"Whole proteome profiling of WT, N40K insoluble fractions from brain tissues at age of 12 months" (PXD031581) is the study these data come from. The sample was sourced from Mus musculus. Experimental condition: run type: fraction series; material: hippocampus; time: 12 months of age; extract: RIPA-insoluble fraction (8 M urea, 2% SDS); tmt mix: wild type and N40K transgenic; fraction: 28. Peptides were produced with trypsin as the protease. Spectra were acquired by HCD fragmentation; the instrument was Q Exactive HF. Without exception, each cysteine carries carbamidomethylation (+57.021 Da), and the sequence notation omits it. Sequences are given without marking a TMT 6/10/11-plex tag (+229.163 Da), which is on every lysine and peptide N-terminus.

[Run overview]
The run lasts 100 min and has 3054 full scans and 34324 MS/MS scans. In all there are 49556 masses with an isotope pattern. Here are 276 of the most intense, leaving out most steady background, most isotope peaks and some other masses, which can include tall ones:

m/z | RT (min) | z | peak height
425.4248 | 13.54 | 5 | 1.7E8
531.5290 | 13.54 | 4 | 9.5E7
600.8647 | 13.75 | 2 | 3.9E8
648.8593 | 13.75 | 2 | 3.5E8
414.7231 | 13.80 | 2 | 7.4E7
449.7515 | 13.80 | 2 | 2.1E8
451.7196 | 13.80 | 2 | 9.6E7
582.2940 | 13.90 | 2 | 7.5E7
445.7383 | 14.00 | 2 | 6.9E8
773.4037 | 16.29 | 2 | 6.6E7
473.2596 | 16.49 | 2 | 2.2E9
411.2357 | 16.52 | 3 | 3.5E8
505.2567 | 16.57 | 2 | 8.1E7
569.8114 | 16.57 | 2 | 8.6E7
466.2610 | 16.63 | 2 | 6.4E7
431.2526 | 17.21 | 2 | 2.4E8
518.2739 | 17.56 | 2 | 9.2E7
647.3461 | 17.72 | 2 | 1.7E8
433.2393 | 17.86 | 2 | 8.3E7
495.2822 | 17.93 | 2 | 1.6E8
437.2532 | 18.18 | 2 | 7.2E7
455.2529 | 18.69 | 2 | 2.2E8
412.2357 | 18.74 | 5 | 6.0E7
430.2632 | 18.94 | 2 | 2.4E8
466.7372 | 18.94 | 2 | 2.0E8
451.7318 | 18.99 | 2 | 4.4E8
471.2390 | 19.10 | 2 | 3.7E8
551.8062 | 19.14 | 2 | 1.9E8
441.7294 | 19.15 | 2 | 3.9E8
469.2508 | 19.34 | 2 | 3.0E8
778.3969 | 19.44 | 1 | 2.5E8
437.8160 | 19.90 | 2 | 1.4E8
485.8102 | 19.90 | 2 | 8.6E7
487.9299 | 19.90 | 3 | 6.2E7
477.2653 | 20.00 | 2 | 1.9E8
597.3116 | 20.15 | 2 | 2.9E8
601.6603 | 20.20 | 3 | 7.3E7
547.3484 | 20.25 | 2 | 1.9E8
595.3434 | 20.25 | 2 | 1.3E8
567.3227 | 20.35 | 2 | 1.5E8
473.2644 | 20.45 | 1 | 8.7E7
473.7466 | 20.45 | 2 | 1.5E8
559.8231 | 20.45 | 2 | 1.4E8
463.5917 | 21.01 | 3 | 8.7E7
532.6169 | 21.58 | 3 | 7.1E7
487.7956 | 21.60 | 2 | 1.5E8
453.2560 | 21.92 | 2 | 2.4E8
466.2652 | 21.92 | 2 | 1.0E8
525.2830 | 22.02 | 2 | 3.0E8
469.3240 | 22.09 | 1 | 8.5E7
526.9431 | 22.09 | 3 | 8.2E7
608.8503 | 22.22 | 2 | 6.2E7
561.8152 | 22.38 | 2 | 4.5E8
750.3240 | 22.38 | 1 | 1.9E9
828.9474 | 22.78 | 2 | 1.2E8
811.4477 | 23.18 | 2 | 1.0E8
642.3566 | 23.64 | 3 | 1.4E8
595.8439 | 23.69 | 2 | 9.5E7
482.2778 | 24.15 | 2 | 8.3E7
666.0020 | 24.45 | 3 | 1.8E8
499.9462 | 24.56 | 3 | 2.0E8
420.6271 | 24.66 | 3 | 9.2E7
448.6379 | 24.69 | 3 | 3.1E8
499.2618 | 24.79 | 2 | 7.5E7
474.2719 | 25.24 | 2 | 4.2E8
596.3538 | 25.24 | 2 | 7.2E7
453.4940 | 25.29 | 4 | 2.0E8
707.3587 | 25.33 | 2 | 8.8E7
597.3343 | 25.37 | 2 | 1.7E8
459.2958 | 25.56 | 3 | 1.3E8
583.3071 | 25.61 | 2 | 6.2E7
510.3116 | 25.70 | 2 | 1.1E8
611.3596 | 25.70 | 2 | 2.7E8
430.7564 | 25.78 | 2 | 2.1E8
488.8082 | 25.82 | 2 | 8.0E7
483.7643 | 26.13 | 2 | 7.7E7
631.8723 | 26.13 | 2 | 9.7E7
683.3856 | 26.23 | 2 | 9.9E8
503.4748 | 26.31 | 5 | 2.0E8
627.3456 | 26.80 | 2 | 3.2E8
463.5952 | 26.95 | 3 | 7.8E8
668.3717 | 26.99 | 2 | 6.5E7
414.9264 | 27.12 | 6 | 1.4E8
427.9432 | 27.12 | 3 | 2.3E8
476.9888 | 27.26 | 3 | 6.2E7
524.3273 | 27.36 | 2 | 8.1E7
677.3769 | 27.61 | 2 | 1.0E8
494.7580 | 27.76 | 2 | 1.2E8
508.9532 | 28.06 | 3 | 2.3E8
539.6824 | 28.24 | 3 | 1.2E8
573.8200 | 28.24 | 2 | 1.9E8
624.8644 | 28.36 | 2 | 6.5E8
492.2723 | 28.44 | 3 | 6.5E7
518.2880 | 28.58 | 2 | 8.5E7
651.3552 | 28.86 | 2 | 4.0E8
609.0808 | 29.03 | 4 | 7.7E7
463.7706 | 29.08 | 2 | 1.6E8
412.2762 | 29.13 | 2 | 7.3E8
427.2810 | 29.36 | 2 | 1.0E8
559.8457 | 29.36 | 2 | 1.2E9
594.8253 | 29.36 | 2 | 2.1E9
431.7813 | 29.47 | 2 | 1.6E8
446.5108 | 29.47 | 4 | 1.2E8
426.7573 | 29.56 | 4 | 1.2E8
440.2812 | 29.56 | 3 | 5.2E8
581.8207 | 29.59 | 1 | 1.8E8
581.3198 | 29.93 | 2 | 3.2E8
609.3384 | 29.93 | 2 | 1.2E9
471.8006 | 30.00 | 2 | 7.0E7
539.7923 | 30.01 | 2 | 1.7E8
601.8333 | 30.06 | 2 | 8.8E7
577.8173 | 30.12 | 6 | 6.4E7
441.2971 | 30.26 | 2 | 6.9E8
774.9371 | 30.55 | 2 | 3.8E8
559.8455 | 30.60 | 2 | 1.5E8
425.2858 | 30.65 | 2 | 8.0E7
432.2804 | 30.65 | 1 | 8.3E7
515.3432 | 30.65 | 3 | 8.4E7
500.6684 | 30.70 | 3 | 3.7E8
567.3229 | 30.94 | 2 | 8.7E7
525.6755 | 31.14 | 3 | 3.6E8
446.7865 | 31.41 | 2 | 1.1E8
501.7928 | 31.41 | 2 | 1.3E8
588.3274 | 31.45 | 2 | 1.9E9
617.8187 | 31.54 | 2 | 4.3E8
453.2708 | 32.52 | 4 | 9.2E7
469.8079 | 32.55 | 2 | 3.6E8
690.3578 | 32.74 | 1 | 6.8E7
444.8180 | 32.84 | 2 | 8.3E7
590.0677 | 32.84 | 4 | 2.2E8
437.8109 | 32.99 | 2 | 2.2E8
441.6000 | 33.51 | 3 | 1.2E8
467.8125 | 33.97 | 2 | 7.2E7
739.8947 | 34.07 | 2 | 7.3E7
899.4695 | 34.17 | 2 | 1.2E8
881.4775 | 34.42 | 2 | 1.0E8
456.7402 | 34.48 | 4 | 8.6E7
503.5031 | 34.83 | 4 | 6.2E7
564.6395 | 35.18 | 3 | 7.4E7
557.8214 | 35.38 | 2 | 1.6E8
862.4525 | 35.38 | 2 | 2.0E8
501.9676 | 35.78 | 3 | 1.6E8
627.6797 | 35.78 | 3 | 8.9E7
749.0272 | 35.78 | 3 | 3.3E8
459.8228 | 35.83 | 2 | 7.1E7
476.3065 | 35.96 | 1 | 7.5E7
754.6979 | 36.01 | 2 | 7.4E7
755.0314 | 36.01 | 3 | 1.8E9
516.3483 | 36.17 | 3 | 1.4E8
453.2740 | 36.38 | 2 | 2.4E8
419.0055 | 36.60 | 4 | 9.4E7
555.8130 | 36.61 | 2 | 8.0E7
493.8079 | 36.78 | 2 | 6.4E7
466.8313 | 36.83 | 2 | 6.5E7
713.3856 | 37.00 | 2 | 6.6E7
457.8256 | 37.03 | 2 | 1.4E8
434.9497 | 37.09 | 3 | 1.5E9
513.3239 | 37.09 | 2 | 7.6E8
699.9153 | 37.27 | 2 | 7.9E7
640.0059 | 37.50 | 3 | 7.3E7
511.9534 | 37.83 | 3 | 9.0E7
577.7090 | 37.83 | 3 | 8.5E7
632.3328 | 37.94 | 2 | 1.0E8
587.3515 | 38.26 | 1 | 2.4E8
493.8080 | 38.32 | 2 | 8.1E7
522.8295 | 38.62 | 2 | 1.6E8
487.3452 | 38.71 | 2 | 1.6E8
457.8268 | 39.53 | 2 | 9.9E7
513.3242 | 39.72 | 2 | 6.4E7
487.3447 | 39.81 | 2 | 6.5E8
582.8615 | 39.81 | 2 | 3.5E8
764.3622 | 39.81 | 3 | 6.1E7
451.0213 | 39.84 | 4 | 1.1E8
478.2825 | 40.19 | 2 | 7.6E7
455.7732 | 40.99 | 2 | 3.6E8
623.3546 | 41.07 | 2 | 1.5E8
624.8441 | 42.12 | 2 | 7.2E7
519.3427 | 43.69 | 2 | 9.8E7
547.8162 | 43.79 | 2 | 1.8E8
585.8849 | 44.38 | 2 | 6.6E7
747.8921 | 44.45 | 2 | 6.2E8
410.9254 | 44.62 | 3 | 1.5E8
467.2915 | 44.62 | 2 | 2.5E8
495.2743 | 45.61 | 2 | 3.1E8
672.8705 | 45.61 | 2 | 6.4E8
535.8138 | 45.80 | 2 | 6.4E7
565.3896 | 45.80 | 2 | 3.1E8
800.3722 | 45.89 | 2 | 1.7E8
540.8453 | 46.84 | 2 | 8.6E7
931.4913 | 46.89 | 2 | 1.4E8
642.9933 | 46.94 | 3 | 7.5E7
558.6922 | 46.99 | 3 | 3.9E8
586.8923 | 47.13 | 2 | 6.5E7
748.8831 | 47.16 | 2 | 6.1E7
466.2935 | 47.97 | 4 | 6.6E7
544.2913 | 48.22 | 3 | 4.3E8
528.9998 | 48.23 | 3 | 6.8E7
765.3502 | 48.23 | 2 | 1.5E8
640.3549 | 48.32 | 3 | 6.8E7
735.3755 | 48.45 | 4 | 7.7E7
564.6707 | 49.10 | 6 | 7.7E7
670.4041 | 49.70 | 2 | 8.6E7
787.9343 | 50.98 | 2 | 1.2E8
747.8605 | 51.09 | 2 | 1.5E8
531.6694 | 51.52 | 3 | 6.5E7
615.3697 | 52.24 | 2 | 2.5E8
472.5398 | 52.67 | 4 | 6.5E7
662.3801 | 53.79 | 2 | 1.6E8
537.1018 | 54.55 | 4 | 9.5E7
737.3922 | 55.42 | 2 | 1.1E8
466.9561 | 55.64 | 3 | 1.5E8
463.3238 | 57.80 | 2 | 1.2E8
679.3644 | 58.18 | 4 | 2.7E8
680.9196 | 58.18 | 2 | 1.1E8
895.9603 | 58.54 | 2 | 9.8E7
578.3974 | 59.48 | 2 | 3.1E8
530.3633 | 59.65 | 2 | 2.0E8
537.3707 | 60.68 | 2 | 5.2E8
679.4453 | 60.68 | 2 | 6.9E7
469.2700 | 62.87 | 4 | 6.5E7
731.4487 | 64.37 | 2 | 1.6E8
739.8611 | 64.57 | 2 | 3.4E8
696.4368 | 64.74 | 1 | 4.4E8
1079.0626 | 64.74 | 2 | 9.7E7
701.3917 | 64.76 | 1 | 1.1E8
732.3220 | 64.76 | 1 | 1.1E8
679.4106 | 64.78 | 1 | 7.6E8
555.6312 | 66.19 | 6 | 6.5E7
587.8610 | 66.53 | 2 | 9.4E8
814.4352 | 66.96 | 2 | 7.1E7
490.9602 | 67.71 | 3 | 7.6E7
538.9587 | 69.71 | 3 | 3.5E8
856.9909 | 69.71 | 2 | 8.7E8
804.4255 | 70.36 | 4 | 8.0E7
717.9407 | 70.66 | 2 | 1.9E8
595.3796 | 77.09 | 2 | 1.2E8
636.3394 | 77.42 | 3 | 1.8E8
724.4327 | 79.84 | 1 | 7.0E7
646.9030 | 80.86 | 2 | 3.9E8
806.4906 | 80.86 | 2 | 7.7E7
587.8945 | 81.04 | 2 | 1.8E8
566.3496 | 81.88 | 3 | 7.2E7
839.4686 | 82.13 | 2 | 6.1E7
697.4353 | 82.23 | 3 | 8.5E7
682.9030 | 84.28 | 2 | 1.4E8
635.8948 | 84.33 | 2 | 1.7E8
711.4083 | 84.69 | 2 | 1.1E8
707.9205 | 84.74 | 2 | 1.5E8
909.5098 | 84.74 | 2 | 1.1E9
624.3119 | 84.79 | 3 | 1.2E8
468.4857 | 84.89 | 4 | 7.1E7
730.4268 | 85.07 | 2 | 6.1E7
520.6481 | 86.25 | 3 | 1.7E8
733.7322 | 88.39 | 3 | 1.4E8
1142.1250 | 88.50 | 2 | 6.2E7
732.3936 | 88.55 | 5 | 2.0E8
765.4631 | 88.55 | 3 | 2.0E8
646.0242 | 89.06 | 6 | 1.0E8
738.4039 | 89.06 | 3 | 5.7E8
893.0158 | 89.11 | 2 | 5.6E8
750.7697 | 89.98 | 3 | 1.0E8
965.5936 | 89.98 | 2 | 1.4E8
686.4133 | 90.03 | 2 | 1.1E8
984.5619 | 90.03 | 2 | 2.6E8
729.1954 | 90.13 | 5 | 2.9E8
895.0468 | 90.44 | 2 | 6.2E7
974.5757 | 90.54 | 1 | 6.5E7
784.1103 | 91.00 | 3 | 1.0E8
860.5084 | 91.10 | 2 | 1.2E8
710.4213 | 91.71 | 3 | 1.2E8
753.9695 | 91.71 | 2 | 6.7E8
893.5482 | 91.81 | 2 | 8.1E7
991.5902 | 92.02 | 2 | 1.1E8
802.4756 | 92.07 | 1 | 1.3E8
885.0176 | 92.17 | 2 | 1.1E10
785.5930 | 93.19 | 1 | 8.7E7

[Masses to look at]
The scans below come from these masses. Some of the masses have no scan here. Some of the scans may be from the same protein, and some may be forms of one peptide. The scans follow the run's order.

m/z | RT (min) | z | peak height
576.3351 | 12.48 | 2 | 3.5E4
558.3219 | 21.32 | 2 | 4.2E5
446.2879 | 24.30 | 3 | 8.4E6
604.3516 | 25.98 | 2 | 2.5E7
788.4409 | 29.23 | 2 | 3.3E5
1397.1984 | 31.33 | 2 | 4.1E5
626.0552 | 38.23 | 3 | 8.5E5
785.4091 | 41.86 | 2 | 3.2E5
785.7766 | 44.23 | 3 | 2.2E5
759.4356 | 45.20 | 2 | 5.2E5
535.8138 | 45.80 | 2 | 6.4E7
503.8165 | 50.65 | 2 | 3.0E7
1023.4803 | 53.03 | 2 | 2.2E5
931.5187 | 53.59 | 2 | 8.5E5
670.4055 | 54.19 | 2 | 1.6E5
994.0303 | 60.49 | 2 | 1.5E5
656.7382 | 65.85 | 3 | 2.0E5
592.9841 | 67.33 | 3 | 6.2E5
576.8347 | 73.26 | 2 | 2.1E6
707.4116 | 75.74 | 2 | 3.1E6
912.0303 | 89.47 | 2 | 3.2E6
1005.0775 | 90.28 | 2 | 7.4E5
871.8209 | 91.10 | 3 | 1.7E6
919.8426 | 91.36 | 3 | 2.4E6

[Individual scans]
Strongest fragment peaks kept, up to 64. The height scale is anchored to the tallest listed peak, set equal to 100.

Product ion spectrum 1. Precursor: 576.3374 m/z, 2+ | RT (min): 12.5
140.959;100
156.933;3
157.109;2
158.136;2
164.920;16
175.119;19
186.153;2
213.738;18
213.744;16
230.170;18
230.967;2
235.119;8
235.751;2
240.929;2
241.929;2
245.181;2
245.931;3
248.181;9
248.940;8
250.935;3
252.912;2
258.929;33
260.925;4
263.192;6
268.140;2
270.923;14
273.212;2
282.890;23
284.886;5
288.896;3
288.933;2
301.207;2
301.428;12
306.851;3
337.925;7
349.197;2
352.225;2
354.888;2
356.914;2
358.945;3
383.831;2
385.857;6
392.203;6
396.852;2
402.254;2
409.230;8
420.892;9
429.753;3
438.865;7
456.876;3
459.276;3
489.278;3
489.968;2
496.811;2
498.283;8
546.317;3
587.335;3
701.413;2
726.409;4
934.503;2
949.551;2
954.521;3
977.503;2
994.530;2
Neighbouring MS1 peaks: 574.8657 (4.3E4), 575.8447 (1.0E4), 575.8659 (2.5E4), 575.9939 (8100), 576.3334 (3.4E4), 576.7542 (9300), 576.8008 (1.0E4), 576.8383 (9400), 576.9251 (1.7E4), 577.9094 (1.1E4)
Suggested sequence: ATGQRPHR 80%
Ion assignments: 175.119 y1; 230.170 tag ion; 409.230 y3; 392.203 y3-NH3; 726.409 b5-NH3; 489.278 b7²⁺; 587.335 b4; 459.276 b3; 273.212 a1; 301.207 b1; 402.254 b2; 157.109 y1-H2O

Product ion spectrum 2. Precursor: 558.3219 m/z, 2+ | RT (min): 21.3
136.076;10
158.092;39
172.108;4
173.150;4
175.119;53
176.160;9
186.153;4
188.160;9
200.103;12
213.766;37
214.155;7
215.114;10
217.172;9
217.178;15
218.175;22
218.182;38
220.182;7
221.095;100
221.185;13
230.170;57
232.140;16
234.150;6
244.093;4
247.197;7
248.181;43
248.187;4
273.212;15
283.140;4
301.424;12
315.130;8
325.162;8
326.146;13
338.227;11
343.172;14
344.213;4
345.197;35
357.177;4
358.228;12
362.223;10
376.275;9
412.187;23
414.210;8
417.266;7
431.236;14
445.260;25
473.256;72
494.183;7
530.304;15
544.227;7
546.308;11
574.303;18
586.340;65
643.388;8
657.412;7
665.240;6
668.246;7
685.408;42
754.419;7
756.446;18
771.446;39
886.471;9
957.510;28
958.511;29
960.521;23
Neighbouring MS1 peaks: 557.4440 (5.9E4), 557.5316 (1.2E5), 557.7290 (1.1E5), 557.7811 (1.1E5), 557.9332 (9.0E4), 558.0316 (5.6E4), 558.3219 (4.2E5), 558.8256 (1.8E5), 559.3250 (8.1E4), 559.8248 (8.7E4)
Suggested sequence: DQIVAQGR 99%
Ion assignments: 473.256 b2; 586.340 b3; 230.170 tag ion; 175.119 y1; 685.408 b4; 158.092 y1-NH3; 771.446 y7; 345.197 b1; 445.260 a2; 756.446 b5; 232.140 y2; 530.304 y5; 431.236 y4; 343.172 y3-NH3; 200.103 internal AQ; 215.114 y2-NH3; 643.388 y6; 414.210 y4-NH3; 657.412 a4; 754.419 y7-NH3; 172.108 internal AQ-CO

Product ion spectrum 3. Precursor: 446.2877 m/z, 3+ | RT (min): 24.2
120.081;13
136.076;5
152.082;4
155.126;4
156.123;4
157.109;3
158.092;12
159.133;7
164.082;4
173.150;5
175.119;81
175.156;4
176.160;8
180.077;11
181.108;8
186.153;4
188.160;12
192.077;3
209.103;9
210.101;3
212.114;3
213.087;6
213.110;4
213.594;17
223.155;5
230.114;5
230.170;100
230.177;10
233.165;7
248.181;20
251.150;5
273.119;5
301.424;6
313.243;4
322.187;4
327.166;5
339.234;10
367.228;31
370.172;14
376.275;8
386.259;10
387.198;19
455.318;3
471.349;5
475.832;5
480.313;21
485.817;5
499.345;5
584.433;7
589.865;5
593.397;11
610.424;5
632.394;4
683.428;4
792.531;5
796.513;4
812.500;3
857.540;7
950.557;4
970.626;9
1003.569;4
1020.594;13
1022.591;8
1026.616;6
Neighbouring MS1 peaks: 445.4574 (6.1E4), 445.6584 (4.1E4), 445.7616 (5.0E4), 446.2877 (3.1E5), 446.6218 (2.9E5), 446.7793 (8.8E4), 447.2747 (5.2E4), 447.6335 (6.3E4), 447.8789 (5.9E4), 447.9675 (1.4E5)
Suggested sequence: HLLKPDR 90%; or HLIKPDR 10%
Ion assignments for the first candidate: 230.170 tag ion; 175.119 y1; 367.228 b1; 480.313 b2; 387.198 y3; 370.172 y3-NH3; 158.092 y1-NH3; 593.397 b3; 339.234 a1; 970.626 y6; 584.433 internal LLK; 857.540 y5; 273.119 y2-NH3; 475.832 b4²⁺; 485.817 y6²⁺; 683.428 internal LKPD; 157.109 y1-H2O

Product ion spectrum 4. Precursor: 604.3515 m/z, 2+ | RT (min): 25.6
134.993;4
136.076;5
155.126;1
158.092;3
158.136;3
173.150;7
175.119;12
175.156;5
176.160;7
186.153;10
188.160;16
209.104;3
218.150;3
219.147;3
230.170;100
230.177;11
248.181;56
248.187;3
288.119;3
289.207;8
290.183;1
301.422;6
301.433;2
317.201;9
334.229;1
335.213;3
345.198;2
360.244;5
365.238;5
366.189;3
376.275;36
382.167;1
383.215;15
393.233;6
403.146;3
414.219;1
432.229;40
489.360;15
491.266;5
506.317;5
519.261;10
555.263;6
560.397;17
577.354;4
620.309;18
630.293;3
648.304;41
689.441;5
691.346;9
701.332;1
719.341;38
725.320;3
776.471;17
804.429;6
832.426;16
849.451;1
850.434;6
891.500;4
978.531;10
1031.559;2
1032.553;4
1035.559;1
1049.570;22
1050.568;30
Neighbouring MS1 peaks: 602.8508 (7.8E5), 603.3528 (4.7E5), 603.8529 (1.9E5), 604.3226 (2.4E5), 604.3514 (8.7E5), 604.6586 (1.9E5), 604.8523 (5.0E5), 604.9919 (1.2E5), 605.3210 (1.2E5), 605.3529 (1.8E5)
Suggested sequence: SN(deam)SEALK 99%
Ion assignments: 230.170 tag ion; 648.304 b4; 432.229 b2; 719.341 b5; 376.275 y1; 620.309 a4; 560.397 y3; 776.471 y5; 832.426 b6; 489.360 y2; 519.261 b3; 317.201 b1; 691.346 a5; 289.207 a1; 804.429 a6; 491.266 a3; 689.441 y4; 891.500 y6; 630.293 b4-H2O; 288.119 internal SEA; 403.146 internal N(deam)SEA; 701.332 b5-H2O; 414.219 b2-H2O

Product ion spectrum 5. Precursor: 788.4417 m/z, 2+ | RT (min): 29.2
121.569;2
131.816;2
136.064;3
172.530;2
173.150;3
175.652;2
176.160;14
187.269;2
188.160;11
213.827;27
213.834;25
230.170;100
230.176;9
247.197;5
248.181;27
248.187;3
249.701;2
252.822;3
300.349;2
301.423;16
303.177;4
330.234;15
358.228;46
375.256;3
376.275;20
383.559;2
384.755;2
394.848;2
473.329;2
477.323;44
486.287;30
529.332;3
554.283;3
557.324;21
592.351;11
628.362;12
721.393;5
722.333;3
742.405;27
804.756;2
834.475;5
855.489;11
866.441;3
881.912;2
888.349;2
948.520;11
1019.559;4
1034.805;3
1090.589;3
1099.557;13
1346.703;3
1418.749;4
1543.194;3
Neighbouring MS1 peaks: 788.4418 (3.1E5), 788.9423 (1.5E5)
Suggested sequence: QQAANLEDTK 99%
Ion assignments: 230.170 tag ion; 358.228 b1; 477.323 y2; 486.287 b2; 742.405 b5; 557.324 b3; 376.275 y1; 330.234 a1; 1099.557 b8; 628.362 b4; 855.489 b6; 948.520 y6; 592.351 y3; 834.475 y5; 721.393 y4; 1019.559 y7; 529.332 a3; 1090.589 y8

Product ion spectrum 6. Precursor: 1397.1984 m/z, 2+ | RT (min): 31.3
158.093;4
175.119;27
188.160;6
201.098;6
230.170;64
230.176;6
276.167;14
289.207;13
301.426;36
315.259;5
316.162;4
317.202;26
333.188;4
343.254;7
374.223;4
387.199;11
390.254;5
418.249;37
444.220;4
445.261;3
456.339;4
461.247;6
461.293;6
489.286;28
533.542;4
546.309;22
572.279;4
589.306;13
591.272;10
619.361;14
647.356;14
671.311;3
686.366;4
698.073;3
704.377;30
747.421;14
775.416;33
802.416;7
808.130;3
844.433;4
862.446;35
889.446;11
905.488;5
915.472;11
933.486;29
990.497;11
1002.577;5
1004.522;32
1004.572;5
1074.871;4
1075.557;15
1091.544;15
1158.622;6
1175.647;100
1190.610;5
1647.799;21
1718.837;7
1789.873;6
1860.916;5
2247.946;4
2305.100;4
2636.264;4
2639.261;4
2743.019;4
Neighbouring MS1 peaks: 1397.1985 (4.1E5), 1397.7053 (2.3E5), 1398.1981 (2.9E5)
Suggested sequence: STAGTGASAAAAGGGGSAAVTTSGGVGAGAGTR 99%
Ion assignments: 230.170 tag ion; 418.249 b2; 862.446 b8; 775.416 b7; 1004.522 b10; 704.377 b6; 933.486 b9; 489.286 b3; 175.119 y1; 317.202 b1; 546.309 b4; 1647.799 y21; 1091.544 y13; 1075.557 b11; 647.356 b5; 747.421 a7; 276.167 y2; 619.361 a5; 289.207 a1; 589.306 y7; 387.199 y4-NH3; 990.497 y12; 915.472 b9-H2O; 889.446 y11; 1718.837 y22; 802.416 y10; 461.293 a3; 1789.873 y23; 461.247 y5; 905.488 a9; 390.254 a2; 1860.916 y24; 1190.610 y14; 158.093 y1-NH3; 2305.100 y30; 844.433 b8-H2O; 333.188 y3; 572.279 y7-NH3; 316.162 y3-NH3; 686.366 b6-H2O; 444.220 y5-NH3

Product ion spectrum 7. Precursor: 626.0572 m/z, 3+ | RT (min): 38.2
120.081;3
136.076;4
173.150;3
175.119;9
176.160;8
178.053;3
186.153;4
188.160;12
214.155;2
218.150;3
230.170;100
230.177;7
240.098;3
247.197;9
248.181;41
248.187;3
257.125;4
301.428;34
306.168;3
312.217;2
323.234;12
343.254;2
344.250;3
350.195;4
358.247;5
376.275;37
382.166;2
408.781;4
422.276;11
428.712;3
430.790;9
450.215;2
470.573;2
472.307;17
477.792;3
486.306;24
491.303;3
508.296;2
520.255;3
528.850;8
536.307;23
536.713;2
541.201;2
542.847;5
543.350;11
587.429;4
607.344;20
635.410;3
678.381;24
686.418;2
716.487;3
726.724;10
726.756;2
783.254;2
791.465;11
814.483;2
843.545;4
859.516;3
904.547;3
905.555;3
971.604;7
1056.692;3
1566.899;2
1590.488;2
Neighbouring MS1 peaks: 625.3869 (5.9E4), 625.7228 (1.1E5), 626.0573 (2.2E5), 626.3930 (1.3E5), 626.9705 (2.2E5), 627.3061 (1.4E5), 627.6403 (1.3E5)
Suggested sequence: KQQQLLAACK isolated at M+1 99%
Ion assignments: 230.170 tag ion; 376.275 y1; 486.306 b4²⁺; 678.381 y4; 536.307 y2; 607.344 y3; 422.276 b3²⁺; 791.465 y5; 543.350 b5²⁺ 13C; 971.604 b4; 358.247 b2²⁺; 542.847 b5²⁺; 587.429 b1; 843.545 b3; 477.792 b4-NH3²⁺; 905.555 y6 13C; 904.547 y6; 508.296 y7-NH3²⁺

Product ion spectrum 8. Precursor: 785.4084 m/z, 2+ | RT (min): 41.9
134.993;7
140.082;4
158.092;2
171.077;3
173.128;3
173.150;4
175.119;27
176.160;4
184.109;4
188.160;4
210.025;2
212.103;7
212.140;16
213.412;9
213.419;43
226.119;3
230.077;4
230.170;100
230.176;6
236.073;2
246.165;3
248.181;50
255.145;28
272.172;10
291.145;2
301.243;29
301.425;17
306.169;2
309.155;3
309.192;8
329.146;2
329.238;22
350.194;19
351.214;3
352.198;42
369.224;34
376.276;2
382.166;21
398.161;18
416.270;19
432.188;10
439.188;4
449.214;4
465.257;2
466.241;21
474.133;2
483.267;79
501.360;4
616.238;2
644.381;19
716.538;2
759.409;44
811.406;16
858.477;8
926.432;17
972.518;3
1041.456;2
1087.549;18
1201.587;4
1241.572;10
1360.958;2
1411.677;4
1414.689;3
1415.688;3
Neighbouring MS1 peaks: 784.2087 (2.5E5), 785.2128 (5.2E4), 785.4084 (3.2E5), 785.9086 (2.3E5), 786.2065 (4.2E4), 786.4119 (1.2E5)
Suggested sequence: VSLDDVNDNPPR 99%
Ion assignments: 230.170 tag ion; 483.267 y4; 759.409 b5; 352.198 y3-NH3; 369.224 y3; 301.243 a1; 255.145 y2-NH3; 175.119 y1; 329.238 b1; 466.241 y4-NH3; 416.270 b2; 644.381 b4; 1087.549 b8; 926.432 y8; 811.406 y7; 1241.572 y11; 272.172 y2; 858.477 b6; 212.103 internal NP; 230.077 internal ND; 184.109 internal NP-CO; 501.360 a3; 1201.587 b9; 351.214 y3-H2O; 972.518 b7; 309.155 internal NPP; 158.092 y1-NH3; 1041.456 y9; 329.146 internal DVN; 465.257 y4-H2O

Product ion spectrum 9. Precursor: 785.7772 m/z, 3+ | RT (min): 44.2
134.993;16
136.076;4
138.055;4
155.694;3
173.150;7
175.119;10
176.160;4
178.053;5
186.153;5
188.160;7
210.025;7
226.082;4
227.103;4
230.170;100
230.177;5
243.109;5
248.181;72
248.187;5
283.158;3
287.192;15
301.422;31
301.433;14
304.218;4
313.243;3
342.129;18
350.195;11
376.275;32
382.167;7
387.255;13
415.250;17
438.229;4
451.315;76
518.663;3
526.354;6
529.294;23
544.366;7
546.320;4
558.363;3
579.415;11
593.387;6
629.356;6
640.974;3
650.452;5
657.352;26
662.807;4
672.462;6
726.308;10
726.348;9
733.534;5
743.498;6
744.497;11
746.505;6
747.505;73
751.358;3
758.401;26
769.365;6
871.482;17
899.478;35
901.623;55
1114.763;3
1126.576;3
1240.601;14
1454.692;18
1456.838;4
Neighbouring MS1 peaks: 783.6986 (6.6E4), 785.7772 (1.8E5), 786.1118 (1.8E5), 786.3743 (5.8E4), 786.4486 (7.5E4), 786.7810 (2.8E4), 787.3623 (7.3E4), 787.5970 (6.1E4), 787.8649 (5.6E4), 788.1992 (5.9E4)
Suggested sequence: GQNQELPEDVDPAKK 99%
Ion assignments: 230.170 tag ion; 451.315 y4²⁺; 901.623 y4; 899.478 b6; 376.275 y1; 657.352 b4; 529.294 b3; 1454.692 b11; 342.129 internal PED; 871.482 a6; 415.250 b2; 287.192 b1; 1240.601 b9; 387.255 a2; 769.365 b5-NH3; 629.356 a4; 526.354 internal PAK; 733.534 y2; 1456.838 y9; 558.363 y6²⁺

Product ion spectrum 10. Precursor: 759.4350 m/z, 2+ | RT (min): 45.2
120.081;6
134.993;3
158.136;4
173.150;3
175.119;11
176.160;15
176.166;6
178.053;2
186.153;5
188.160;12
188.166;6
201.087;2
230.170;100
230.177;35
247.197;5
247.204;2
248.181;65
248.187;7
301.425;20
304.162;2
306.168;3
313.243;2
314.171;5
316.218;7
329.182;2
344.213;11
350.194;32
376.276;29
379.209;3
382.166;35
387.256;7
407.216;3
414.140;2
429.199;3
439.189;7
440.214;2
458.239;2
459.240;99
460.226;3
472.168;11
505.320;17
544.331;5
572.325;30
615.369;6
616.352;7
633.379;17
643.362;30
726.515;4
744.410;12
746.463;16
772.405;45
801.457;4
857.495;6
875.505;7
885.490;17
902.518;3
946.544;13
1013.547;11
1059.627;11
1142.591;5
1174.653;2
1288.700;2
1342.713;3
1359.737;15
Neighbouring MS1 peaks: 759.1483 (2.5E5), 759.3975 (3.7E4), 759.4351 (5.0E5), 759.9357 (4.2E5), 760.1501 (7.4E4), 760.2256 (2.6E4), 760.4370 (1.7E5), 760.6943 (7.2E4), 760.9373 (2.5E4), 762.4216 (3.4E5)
Suggested sequence: NDIAELQEK 99%
Ion assignments: 230.170 tag ion; 459.240 b2; 772.405 b5; 572.325 b3; 643.362 b4; 376.276 y1; 633.379 y3; 505.320 y2; 885.490 b6; 746.463 y4; 946.544 y6; 744.410 a5; 1013.547 b7; 1059.627 y7; 344.213 b1; 616.352 y3-NH3; 316.218 a1; 875.505 y5; 857.495 y5-H2O; 615.369 y3-H2O; 544.331 a3; 314.171 internal IAE; 1142.591 b8; 429.199 internal DIAE; 201.087 internal AE; 1174.653 y8

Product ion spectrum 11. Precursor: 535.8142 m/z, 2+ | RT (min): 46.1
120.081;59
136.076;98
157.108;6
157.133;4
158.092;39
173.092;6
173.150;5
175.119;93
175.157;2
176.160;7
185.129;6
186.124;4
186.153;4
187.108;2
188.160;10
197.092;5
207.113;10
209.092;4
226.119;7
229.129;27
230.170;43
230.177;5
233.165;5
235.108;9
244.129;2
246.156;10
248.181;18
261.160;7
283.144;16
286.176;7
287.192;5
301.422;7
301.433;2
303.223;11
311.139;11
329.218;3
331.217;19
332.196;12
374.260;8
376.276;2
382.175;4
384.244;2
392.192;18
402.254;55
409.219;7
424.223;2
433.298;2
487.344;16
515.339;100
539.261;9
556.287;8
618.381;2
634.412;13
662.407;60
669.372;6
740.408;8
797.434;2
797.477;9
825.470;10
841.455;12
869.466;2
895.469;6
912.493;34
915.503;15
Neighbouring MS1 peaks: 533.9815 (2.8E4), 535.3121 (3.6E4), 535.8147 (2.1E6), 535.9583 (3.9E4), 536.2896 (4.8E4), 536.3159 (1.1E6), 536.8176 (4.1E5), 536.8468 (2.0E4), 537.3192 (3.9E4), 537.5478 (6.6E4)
Suggested sequence: TALFYAR 99%
Ion assignments: 515.339 b3; 136.076 imm. Y; 175.119 y1; 662.407 b4; 120.081 imm. F; 402.254 b2; 230.170 tag ion; 158.092 y1-NH3; 229.129 y2-NH3; 331.217 b1; 392.192 y3-NH3; 283.144 internal FY-CO; 487.344 a3; 634.412 a4; 332.196 internal ALF; 303.223 a1; 311.139 internal FY; 246.156 y2; 207.113 internal YA-CO; 825.470 b5; 539.261 y4-NH3; 797.477 a5; 235.108 internal YA; 556.287 y4; 374.260 a2; 740.408 y6; 261.160 internal LF; 409.219 y3; 185.129 internal AL; 669.372 y5; 157.108 y1-H2O; 233.165 internal LF-CO; 382.175 internal FYA; 157.133 internal AL-CO; 384.244 b2-H2O; 424.223 internal LFY

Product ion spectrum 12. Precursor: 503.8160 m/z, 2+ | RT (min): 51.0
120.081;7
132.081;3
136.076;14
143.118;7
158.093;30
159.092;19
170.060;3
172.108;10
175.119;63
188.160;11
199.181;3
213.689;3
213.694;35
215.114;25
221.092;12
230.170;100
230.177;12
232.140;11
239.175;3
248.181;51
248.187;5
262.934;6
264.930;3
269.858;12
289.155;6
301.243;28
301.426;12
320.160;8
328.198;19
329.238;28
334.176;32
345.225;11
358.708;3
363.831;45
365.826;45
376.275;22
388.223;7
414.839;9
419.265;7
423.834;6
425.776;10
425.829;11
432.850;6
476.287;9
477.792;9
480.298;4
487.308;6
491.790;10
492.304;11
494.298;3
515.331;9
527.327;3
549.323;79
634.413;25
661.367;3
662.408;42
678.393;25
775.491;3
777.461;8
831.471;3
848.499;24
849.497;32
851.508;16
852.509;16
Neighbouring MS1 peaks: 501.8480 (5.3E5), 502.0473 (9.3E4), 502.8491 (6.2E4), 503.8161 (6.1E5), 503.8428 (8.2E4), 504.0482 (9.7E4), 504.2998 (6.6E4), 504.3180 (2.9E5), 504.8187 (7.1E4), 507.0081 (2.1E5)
Suggested sequence: VYGLIGR 99%
Ion assignments: 230.170 tag ion; 549.323 b3; 175.119 y1; 662.408 b4; 334.176 internal YGL; 158.093 y1-NH3; 329.238 b1; 301.243 a1; 634.413 a4; 215.114 y2-NH3; 678.393 y6; 328.198 y3-NH3; 136.076 imm. Y; 345.225 y3; 232.140 y2; 492.304 b2; 515.331 y5; 661.367 y6-NH3; 775.491 b5

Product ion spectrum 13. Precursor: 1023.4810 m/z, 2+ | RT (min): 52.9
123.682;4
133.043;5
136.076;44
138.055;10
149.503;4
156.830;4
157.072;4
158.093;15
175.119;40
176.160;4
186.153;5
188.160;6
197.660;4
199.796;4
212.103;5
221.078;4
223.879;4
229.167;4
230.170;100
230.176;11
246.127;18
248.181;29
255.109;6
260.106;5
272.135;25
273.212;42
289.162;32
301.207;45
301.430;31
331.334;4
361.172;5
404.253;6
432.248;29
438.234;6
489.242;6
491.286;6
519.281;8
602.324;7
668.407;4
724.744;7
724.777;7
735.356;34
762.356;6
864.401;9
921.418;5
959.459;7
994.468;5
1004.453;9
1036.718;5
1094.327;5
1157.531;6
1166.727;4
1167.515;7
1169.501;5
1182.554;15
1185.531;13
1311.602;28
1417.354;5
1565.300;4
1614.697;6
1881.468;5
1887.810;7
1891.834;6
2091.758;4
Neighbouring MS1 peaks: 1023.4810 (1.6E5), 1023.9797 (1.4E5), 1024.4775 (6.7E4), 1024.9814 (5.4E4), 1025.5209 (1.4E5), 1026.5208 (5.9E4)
Suggested sequence: AMSTDEGTYVCIAENR 99%
Ion assignments: 230.170 tag ion; 301.207 b1; 136.076 imm. Y; 273.212 a1; 175.119 y1; 735.356 b5; 289.162 y2; 432.248 b2; 1311.602 y11; 272.135 y2-NH3; 1182.554 y10; 158.093 y1-NH3; 1185.531 b9; 864.401 b6; 1004.453 b8-H2O; 519.281 b3; 602.324 y5; 1167.515 b9-H2O; 404.253 a2; 762.356 y6; 1614.697 y14; 491.286 a3; 1157.531 a9; 489.242 y4; 133.043 imm. C(cam); 921.418 b7; 260.106 internal VC

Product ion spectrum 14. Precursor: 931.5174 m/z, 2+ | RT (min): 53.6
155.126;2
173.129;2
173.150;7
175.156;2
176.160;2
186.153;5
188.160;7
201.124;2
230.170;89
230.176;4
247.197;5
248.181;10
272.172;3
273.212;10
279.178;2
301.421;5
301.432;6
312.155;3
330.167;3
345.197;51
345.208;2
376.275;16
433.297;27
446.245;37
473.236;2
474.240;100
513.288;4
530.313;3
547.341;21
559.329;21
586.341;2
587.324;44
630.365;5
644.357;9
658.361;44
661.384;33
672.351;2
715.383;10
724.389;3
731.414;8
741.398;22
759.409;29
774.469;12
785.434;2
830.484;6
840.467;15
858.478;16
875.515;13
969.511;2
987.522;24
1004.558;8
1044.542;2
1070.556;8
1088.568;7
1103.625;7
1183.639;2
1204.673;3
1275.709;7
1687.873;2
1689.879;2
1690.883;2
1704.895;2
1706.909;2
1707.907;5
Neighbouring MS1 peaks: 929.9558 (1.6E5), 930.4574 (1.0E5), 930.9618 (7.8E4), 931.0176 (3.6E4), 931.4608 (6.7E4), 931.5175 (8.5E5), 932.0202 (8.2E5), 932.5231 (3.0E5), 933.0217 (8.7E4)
Suggested sequence: DEIATVETINNGK 99%
Ion assignments: 474.240 b2; 230.170 tag ion; 345.197 b1; 587.324 b3; 658.361 b4; 446.245 a2; 661.384 y4; 759.409 b5; 433.297 y2; 987.522 b7; 741.398 b5-H2O; 547.341 y3; 559.329 a3; 376.275 y1; 858.478 b6; 840.467 b6-H2O; 875.515 y6; 774.469 y5; 644.357 y4-NH3; 1070.556 b8-H2O; 1004.558 y7; 731.414 a5; 1088.568 b8; 1275.709 y10; 1103.625 y8; 830.484 a6; 630.365 a4; 330.167 internal TVE; 312.155 internal TVE-H2O; 1204.673 y9; 530.313 y3-NH3; 1183.639 b9-H2O; 969.511 b7-H2O; 201.124 internal TV; 173.129 internal TV-CO

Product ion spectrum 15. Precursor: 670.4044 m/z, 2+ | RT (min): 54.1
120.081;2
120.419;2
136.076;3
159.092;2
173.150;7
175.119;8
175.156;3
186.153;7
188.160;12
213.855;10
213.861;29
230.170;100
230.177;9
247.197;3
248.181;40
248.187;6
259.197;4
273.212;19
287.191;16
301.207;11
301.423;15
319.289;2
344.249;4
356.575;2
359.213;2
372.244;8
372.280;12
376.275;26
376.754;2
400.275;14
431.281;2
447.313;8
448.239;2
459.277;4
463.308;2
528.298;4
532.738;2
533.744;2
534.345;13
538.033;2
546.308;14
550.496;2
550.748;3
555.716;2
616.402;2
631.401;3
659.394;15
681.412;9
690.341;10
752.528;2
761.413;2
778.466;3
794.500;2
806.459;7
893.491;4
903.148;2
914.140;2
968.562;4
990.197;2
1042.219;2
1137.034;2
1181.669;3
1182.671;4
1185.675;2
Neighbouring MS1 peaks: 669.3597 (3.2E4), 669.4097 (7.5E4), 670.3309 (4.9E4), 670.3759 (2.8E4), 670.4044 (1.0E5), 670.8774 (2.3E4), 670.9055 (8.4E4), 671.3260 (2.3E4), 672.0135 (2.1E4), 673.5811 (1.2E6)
Suggested sequence: AASSLFSAK 99%
Ion assignments: 230.170 tag ion; 376.275 y1; 273.212 a1; 659.394 b5; 546.308 b4; 534.345 y3; 301.207 b1; 681.412 y4; 372.244 b2; 447.313 y2; 806.459 b6; 968.562 y7; 344.249 a2; 528.298 b4-H2O; 893.491 b7; 459.277 b3; 631.401 a5; 778.466 a6; 794.500 y5; 120.081 imm. F; 431.281 a3

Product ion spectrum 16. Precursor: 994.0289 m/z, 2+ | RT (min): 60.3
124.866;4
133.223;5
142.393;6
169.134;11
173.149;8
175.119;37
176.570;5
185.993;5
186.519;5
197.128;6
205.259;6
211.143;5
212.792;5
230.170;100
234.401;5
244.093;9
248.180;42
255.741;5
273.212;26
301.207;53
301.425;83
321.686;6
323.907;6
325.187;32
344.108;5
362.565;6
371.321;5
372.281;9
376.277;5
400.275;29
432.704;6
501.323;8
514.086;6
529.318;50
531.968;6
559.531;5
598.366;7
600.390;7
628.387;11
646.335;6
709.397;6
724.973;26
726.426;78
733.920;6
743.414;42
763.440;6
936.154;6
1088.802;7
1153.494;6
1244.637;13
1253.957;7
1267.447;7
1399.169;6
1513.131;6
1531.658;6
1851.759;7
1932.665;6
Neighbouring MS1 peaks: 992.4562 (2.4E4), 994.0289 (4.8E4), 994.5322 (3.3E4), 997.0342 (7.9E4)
Suggested sequence: AVEVDQQFDGAPVQVR 99%
Ion assignments: 230.170 tag ion; 726.426 y7; 301.207 b1; 529.318 b3; 743.414 b5; 175.119 y1; 325.187 internal PVQ; 400.275 b2; 273.212 a1; 1244.637 y11; 628.387 b4; 169.134 internal PV-CO; 244.093 internal DQ; 372.281 a2; 600.390 a4; 598.366 y5; 197.128 internal PV; 709.397 y7-NH3

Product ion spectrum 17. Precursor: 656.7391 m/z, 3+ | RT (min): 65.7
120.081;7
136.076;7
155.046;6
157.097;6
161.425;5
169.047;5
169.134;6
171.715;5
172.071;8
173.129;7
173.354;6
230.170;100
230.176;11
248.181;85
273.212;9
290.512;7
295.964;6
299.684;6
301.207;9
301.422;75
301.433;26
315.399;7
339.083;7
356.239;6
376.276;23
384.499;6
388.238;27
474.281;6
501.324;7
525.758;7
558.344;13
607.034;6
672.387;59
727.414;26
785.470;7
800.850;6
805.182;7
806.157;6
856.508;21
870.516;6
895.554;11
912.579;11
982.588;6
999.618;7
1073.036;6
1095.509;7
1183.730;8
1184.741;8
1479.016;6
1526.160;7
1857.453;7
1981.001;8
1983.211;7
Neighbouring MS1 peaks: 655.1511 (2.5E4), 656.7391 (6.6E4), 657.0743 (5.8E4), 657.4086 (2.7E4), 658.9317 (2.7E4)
Suggested sequence: ASIGNIALSPSPVRK 99%
Ion assignments: 230.170 tag ion; 672.387 b5; 388.238 b2; 376.276 y1; 856.508 b7; 558.344 b4; 895.554 y6-NH3; 912.579 y6; 301.207 b1; 273.212 a1; 1184.741 y9 13C; 1183.730 y9; 785.470 b6; 999.618 y7; 501.324 b3; 982.588 y7-NH3; 356.239 y4-NH3²⁺

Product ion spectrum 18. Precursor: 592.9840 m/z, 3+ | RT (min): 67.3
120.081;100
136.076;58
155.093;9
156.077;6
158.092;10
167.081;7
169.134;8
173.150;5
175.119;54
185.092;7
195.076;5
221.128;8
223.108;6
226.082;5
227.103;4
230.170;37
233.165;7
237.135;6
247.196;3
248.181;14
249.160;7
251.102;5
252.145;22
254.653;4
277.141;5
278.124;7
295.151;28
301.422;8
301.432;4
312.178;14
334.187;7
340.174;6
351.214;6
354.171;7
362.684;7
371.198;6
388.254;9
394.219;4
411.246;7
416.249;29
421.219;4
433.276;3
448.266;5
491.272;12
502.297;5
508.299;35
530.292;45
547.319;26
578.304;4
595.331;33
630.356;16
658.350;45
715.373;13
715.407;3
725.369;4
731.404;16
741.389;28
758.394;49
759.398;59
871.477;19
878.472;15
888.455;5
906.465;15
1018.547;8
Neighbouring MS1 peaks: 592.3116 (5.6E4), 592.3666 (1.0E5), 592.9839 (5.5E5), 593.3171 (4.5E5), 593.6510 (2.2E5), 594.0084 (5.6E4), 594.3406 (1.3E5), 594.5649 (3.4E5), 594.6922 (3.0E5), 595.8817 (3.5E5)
Suggested sequence: WNQTFIYSPVHR 99%
Ion assignments: 120.081 imm. F; 759.398 b4; 136.076 imm. Y; 175.119 y1; 758.394 y6; 530.292 b2; 658.350 b3; 230.170 tag ion; 508.299 y4; 595.331 y5; 416.249 b1; 741.389 b4-H2O; 295.151 y2-NH3; 871.477 y7; 731.404 a4; 630.356 a3; 906.465 b5; 878.472 a5; 312.178 y2; 491.272 y4-NH3; 158.092 y1-NH3; 388.254 a1; 1018.547 y8; 167.081 internal SP-H2O; 334.187 internal PVH; 185.092 internal SP; 411.246 y3; 223.108 internal YS-CO; 237.135 internal VH; 502.297 a2; 251.102 internal YS; 888.455 b5-H2O; 254.653 y4²⁺; 578.304 y5-NH3; 394.219 y3-NH3; 421.219 internal SPVH

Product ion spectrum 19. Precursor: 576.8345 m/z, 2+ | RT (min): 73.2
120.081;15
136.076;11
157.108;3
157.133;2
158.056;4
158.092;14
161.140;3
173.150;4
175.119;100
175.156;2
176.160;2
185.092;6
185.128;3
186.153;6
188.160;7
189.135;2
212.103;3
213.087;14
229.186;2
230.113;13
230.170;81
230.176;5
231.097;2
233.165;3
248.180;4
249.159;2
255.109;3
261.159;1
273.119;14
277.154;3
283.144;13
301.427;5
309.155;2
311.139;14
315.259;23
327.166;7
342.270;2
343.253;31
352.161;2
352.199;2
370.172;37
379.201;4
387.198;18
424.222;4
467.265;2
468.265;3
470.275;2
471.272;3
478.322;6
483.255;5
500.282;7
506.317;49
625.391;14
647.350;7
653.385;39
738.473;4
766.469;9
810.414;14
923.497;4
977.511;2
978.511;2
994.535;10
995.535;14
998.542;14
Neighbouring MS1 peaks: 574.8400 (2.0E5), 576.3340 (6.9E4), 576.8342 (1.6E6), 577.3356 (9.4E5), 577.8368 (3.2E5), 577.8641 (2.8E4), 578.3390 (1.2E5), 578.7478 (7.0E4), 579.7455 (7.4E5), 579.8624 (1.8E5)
Suggested sequence: IYFLPDR 99%
Ion assignments: 175.119 y1; 230.170 tag ion; 506.317 b2; 653.385 b3; 370.172 y3-NH3; 343.253 b1; 315.259 a1; 387.198 y3; 120.081 imm. F; 625.391 a3; 810.414 y6; 311.139 internal YF; 158.092 y1-NH3; 213.087 internal PD; 273.119 y2-NH3; 283.144 internal YF-CO; 136.076 imm. Y; 766.469 b4; 500.282 y4; 647.350 y5; 185.092 internal PD-CO; 478.322 a2; 483.255 y4-NH3; 738.473 a4; 424.222 internal YFL; 157.108 y1-H2O; 233.165 internal FL-CO; 261.159 internal FL

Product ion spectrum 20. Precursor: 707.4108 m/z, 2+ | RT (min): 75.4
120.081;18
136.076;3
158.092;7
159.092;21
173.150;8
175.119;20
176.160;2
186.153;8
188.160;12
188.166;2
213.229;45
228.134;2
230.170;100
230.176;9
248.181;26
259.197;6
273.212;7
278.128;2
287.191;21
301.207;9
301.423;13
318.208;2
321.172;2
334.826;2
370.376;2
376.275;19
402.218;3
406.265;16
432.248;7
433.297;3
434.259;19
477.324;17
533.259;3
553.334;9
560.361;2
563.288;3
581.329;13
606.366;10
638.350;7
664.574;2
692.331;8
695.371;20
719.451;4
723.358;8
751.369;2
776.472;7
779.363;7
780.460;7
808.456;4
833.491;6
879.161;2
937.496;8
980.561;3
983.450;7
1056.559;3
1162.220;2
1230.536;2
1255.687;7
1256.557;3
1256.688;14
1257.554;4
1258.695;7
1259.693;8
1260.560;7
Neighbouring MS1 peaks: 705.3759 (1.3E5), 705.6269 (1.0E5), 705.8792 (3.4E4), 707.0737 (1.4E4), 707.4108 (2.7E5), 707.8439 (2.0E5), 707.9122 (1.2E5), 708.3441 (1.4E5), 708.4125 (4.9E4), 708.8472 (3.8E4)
Suggested sequence: GFFGGLETK 99%
Ion assignments: 230.170 tag ion; 287.191 b1; 695.371 b5; 434.259 b2; 376.275 y1; 120.081 imm. F; 477.324 y2; 406.265 a2; 581.329 b3; 606.366 y3; 553.334 a3; 937.496 b7; 638.350 b4; 776.472 y5; 780.460 a6; 833.491 y6; 259.197 a1; 808.456 b6; 719.451 y4; 980.561 y7; 228.134 internal GGL

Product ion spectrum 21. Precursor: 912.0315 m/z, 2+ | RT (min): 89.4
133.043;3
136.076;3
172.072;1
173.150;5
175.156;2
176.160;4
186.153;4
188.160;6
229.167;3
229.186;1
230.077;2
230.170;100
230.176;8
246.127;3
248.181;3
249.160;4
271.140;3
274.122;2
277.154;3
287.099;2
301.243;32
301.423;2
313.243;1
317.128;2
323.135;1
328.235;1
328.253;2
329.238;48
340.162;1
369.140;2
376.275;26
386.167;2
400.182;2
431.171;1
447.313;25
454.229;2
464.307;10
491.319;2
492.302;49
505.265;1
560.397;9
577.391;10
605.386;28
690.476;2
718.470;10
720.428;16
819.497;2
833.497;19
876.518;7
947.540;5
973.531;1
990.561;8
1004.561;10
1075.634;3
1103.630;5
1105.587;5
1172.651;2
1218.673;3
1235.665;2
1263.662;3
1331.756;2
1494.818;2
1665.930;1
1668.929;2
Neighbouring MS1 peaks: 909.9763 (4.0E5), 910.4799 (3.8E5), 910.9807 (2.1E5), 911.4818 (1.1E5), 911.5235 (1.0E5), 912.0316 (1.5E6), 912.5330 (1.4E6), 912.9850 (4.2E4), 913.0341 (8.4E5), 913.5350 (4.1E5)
Suggested sequence: VYLLDNGVCIAK 99%
Ion assignments: 230.170 tag ion; 492.302 b2; 329.238 b1; 301.243 a1; 605.386 b3; 376.275 y1; 447.313 y2; 833.497 b5; 720.428 y4; 1004.561 b7; 577.391 a3; 718.470 b4; 464.307 a2; 560.397 y3; 990.561 y7; 876.518 y6; 1105.587 y8; 947.540 b6; 1103.630 b8; 249.160 internal YL-CO; 136.076 imm. Y; 1218.673 y9; 277.154 internal YL; 246.127 internal CI-CO; 1263.662 b9; 271.140 internal NGV; 133.043 imm. C(cam); 1075.634 a8; 287.099 internal DNG; 1494.818 y11; 1331.756 y10; 819.497 y5; 690.476 a4; 386.167 internal DNGV; 274.122 internal CI; 317.128 internal GVC; 400.182 internal LDNG; 230.077 internal DN; 1235.665 a9; 431.171 internal NGVC; 172.072 internal NG; 505.265 internal YLLD; 973.531 y7-NH3

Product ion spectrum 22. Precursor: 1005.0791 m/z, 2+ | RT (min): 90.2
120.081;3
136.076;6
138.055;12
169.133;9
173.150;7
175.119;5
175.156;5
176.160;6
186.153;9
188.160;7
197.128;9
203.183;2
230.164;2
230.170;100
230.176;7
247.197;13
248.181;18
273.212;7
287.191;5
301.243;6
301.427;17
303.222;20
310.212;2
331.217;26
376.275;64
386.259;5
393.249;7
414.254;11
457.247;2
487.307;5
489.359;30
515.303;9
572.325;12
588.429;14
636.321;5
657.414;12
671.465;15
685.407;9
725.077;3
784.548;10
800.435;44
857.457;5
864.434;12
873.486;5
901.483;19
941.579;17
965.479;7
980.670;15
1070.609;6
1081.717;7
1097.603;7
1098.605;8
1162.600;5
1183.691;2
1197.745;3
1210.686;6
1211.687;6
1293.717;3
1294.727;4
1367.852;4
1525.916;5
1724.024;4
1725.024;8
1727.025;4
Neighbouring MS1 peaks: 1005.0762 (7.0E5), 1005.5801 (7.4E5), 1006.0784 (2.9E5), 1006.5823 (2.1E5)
Suggested sequence: TM(ox)TGLDTPVLM(ox)VIK 99%
Ion assignments: 230.170 tag ion; 376.275 y1; 800.435 b6-CH4SO; 489.359 y2; 331.217 b1; 303.222 a1; 901.483 b7-CH4SO; 671.465 y4-CH4SO; 980.670 y7-CH4SO; 588.429 y3; 572.325 b4-CH4SO; 864.434 b6; 414.254 b2-CH4SO; 784.548 y5-CH4SO; 515.303 b3-CH4SO; 685.407 b5-CH4SO; 1098.605 b9-CH4SO 13C; 1097.603 b9-CH4SO; 1081.717 y8-CH4SO; 965.479 b7; 1211.687 b10-CH4SO 13C; 1210.686 b10-CH4SO; 636.321 b4; 457.247 internal PVLM(ox); 310.212 internal PVL

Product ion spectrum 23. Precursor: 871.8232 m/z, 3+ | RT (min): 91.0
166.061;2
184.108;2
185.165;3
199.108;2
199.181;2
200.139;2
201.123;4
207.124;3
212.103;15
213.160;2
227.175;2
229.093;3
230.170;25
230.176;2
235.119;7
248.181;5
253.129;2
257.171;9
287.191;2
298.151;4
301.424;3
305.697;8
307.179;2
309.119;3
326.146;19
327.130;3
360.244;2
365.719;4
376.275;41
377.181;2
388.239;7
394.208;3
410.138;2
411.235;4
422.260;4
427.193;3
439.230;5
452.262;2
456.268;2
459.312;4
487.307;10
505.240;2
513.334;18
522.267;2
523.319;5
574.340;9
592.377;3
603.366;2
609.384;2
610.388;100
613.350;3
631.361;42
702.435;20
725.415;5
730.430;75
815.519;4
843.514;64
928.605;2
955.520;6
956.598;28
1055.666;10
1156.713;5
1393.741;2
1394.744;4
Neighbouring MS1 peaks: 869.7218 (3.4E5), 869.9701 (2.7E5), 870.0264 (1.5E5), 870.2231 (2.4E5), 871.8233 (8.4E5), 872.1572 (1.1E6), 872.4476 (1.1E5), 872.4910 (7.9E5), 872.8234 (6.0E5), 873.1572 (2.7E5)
Suggested sequence: GTVSGVLLVTPNNIM(ox)FDPHK 99%
Ion assignments: 610.388 y3; 730.430 b6; 843.514 b7; 631.361 b5; 376.275 y1; 956.598 b8; 230.170 tag ion; 702.435 a6; 326.146 internal PNN; 513.334 y2; 212.103 internal PN; 1055.666 b9; 487.307 b3; 257.171 y2²⁺; 574.340 b4; 305.697 y3²⁺; 388.239 b2; 235.119 internal PH; 955.520 y6-CH4SO; 439.230 internal PNNI; 1156.713 b10; 725.415 y4; 201.123 internal TV; 459.312 a3; 815.519 a7; 592.377 y3-H2O; 427.193 internal TPNN; 613.350 b5-H2O; 229.093 internal NN; 207.124 internal PH-CO; 185.165 internal VL-CO; 360.244 a2; 227.175 internal LL; 199.108 internal TP; 928.605 a8; 603.366 a5; 1393.741 y10-CH4SO; 199.181 internal LL-CO; 184.108 internal PN-CO; 287.191 b1; 410.138 internal M(ox)FD; 213.160 internal VL

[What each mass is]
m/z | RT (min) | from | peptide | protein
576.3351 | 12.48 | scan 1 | ATGQRPHR (uncertain) | Wars1, if the peptide is right
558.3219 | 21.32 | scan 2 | DQIVAQGR | Robo2
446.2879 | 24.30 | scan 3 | HLLKPDR | Agap2 (or a close relative)
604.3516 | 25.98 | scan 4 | SN(deam)SEALK | Mink1
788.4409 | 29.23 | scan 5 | QQAANLEDTK | Robo2
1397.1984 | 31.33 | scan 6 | STAGTGASAAAAGGGGSAAVTTSGGVGAGAGTR | Agap2
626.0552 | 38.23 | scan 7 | KQQQLLAACK isolated at M+1 | Agap2
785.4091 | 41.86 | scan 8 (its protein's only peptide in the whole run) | VSLDDVNDNPPR | Fat1 (rests on one peptide)
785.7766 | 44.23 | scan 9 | GQNQELPEDVDPAKK | Avil
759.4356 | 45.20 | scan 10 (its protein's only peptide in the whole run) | NDIAELQEK | Ccbe1 (rests on one peptide)
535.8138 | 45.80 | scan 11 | TALFYAR | Agap2
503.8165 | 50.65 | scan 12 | VYGLIGR | Mink1
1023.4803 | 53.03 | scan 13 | AMSTDEGTYVCIAENR | Robo2
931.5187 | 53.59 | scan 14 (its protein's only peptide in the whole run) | DEIATVETINNGK | Aldh9a1 (rests on one peptide)
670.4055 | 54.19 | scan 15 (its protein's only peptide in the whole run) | AASSLFSAK | Nup50 (rests on one peptide)
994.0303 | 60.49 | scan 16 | AVEVDQQFDGAPVQVR | Avil
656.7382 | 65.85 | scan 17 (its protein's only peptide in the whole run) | ASIGNIALSPSPVRK | Sgip1 (rests on one peptide)
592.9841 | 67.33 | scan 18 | WNQTFIYSPVHR | Rims2
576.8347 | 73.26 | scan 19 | IYFLPDR | Rims2
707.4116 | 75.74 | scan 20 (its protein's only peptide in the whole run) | GFFGGLETK | Kiaa0513 (rests on one peptide)
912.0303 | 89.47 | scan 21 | VYLLDNGVCIAK | Rims2
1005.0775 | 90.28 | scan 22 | TM(ox)TGLDTPVLM(ox)VIK | Oxr1
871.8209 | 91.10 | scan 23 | GTVSGVLLVTPNNIM(ox)FDPHK | Oxr1
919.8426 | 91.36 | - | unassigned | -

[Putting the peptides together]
- Scans 2, 5 and 13: 3 peptides of Roundabout homolog 2 (Robo2, Q7TPD3). These scans cover residues 283-298, 326-333 and 1355-1364 of its 1470 residues.
- Scans 3, 6, 7 and 11: 4 peptides of Arf-GAP with GTPase, ANK repeat and PH domain-containing protein 2 (Agap2, Q3UHD9). These scans cover residues 226-258, 565-574, 789-795 and 1120-1126 of its 1186 residues. 1 of the peptides could also come from a close relative.
- Scans 4 and 12: 2 peptides of Misshapen-like kinase 1 (Mink1, Q9JM52). These scans cover residues 364-370 and 1027-1033 of its 1308 residues.
- Scans 9 and 16: 2 peptides of Advillin (Avil, O88398). These scans cover residues 460-475 and 767-781 of its 819 residues.
- Scans 18, 19 and 21: 3 peptides of Regulating synaptic membrane exocytosis protein 2 (Rims2, Q9EQZ7). These scans cover residues 856-862, 881-892 and 1417-1428 of its 1530 residues.
- Scans 22 and 23: 2 peptides of Oxidation resistance protein 1 (Oxr1, Q4KMM3). These scans cover residues 227-246 and 747-760 of its 866 residues.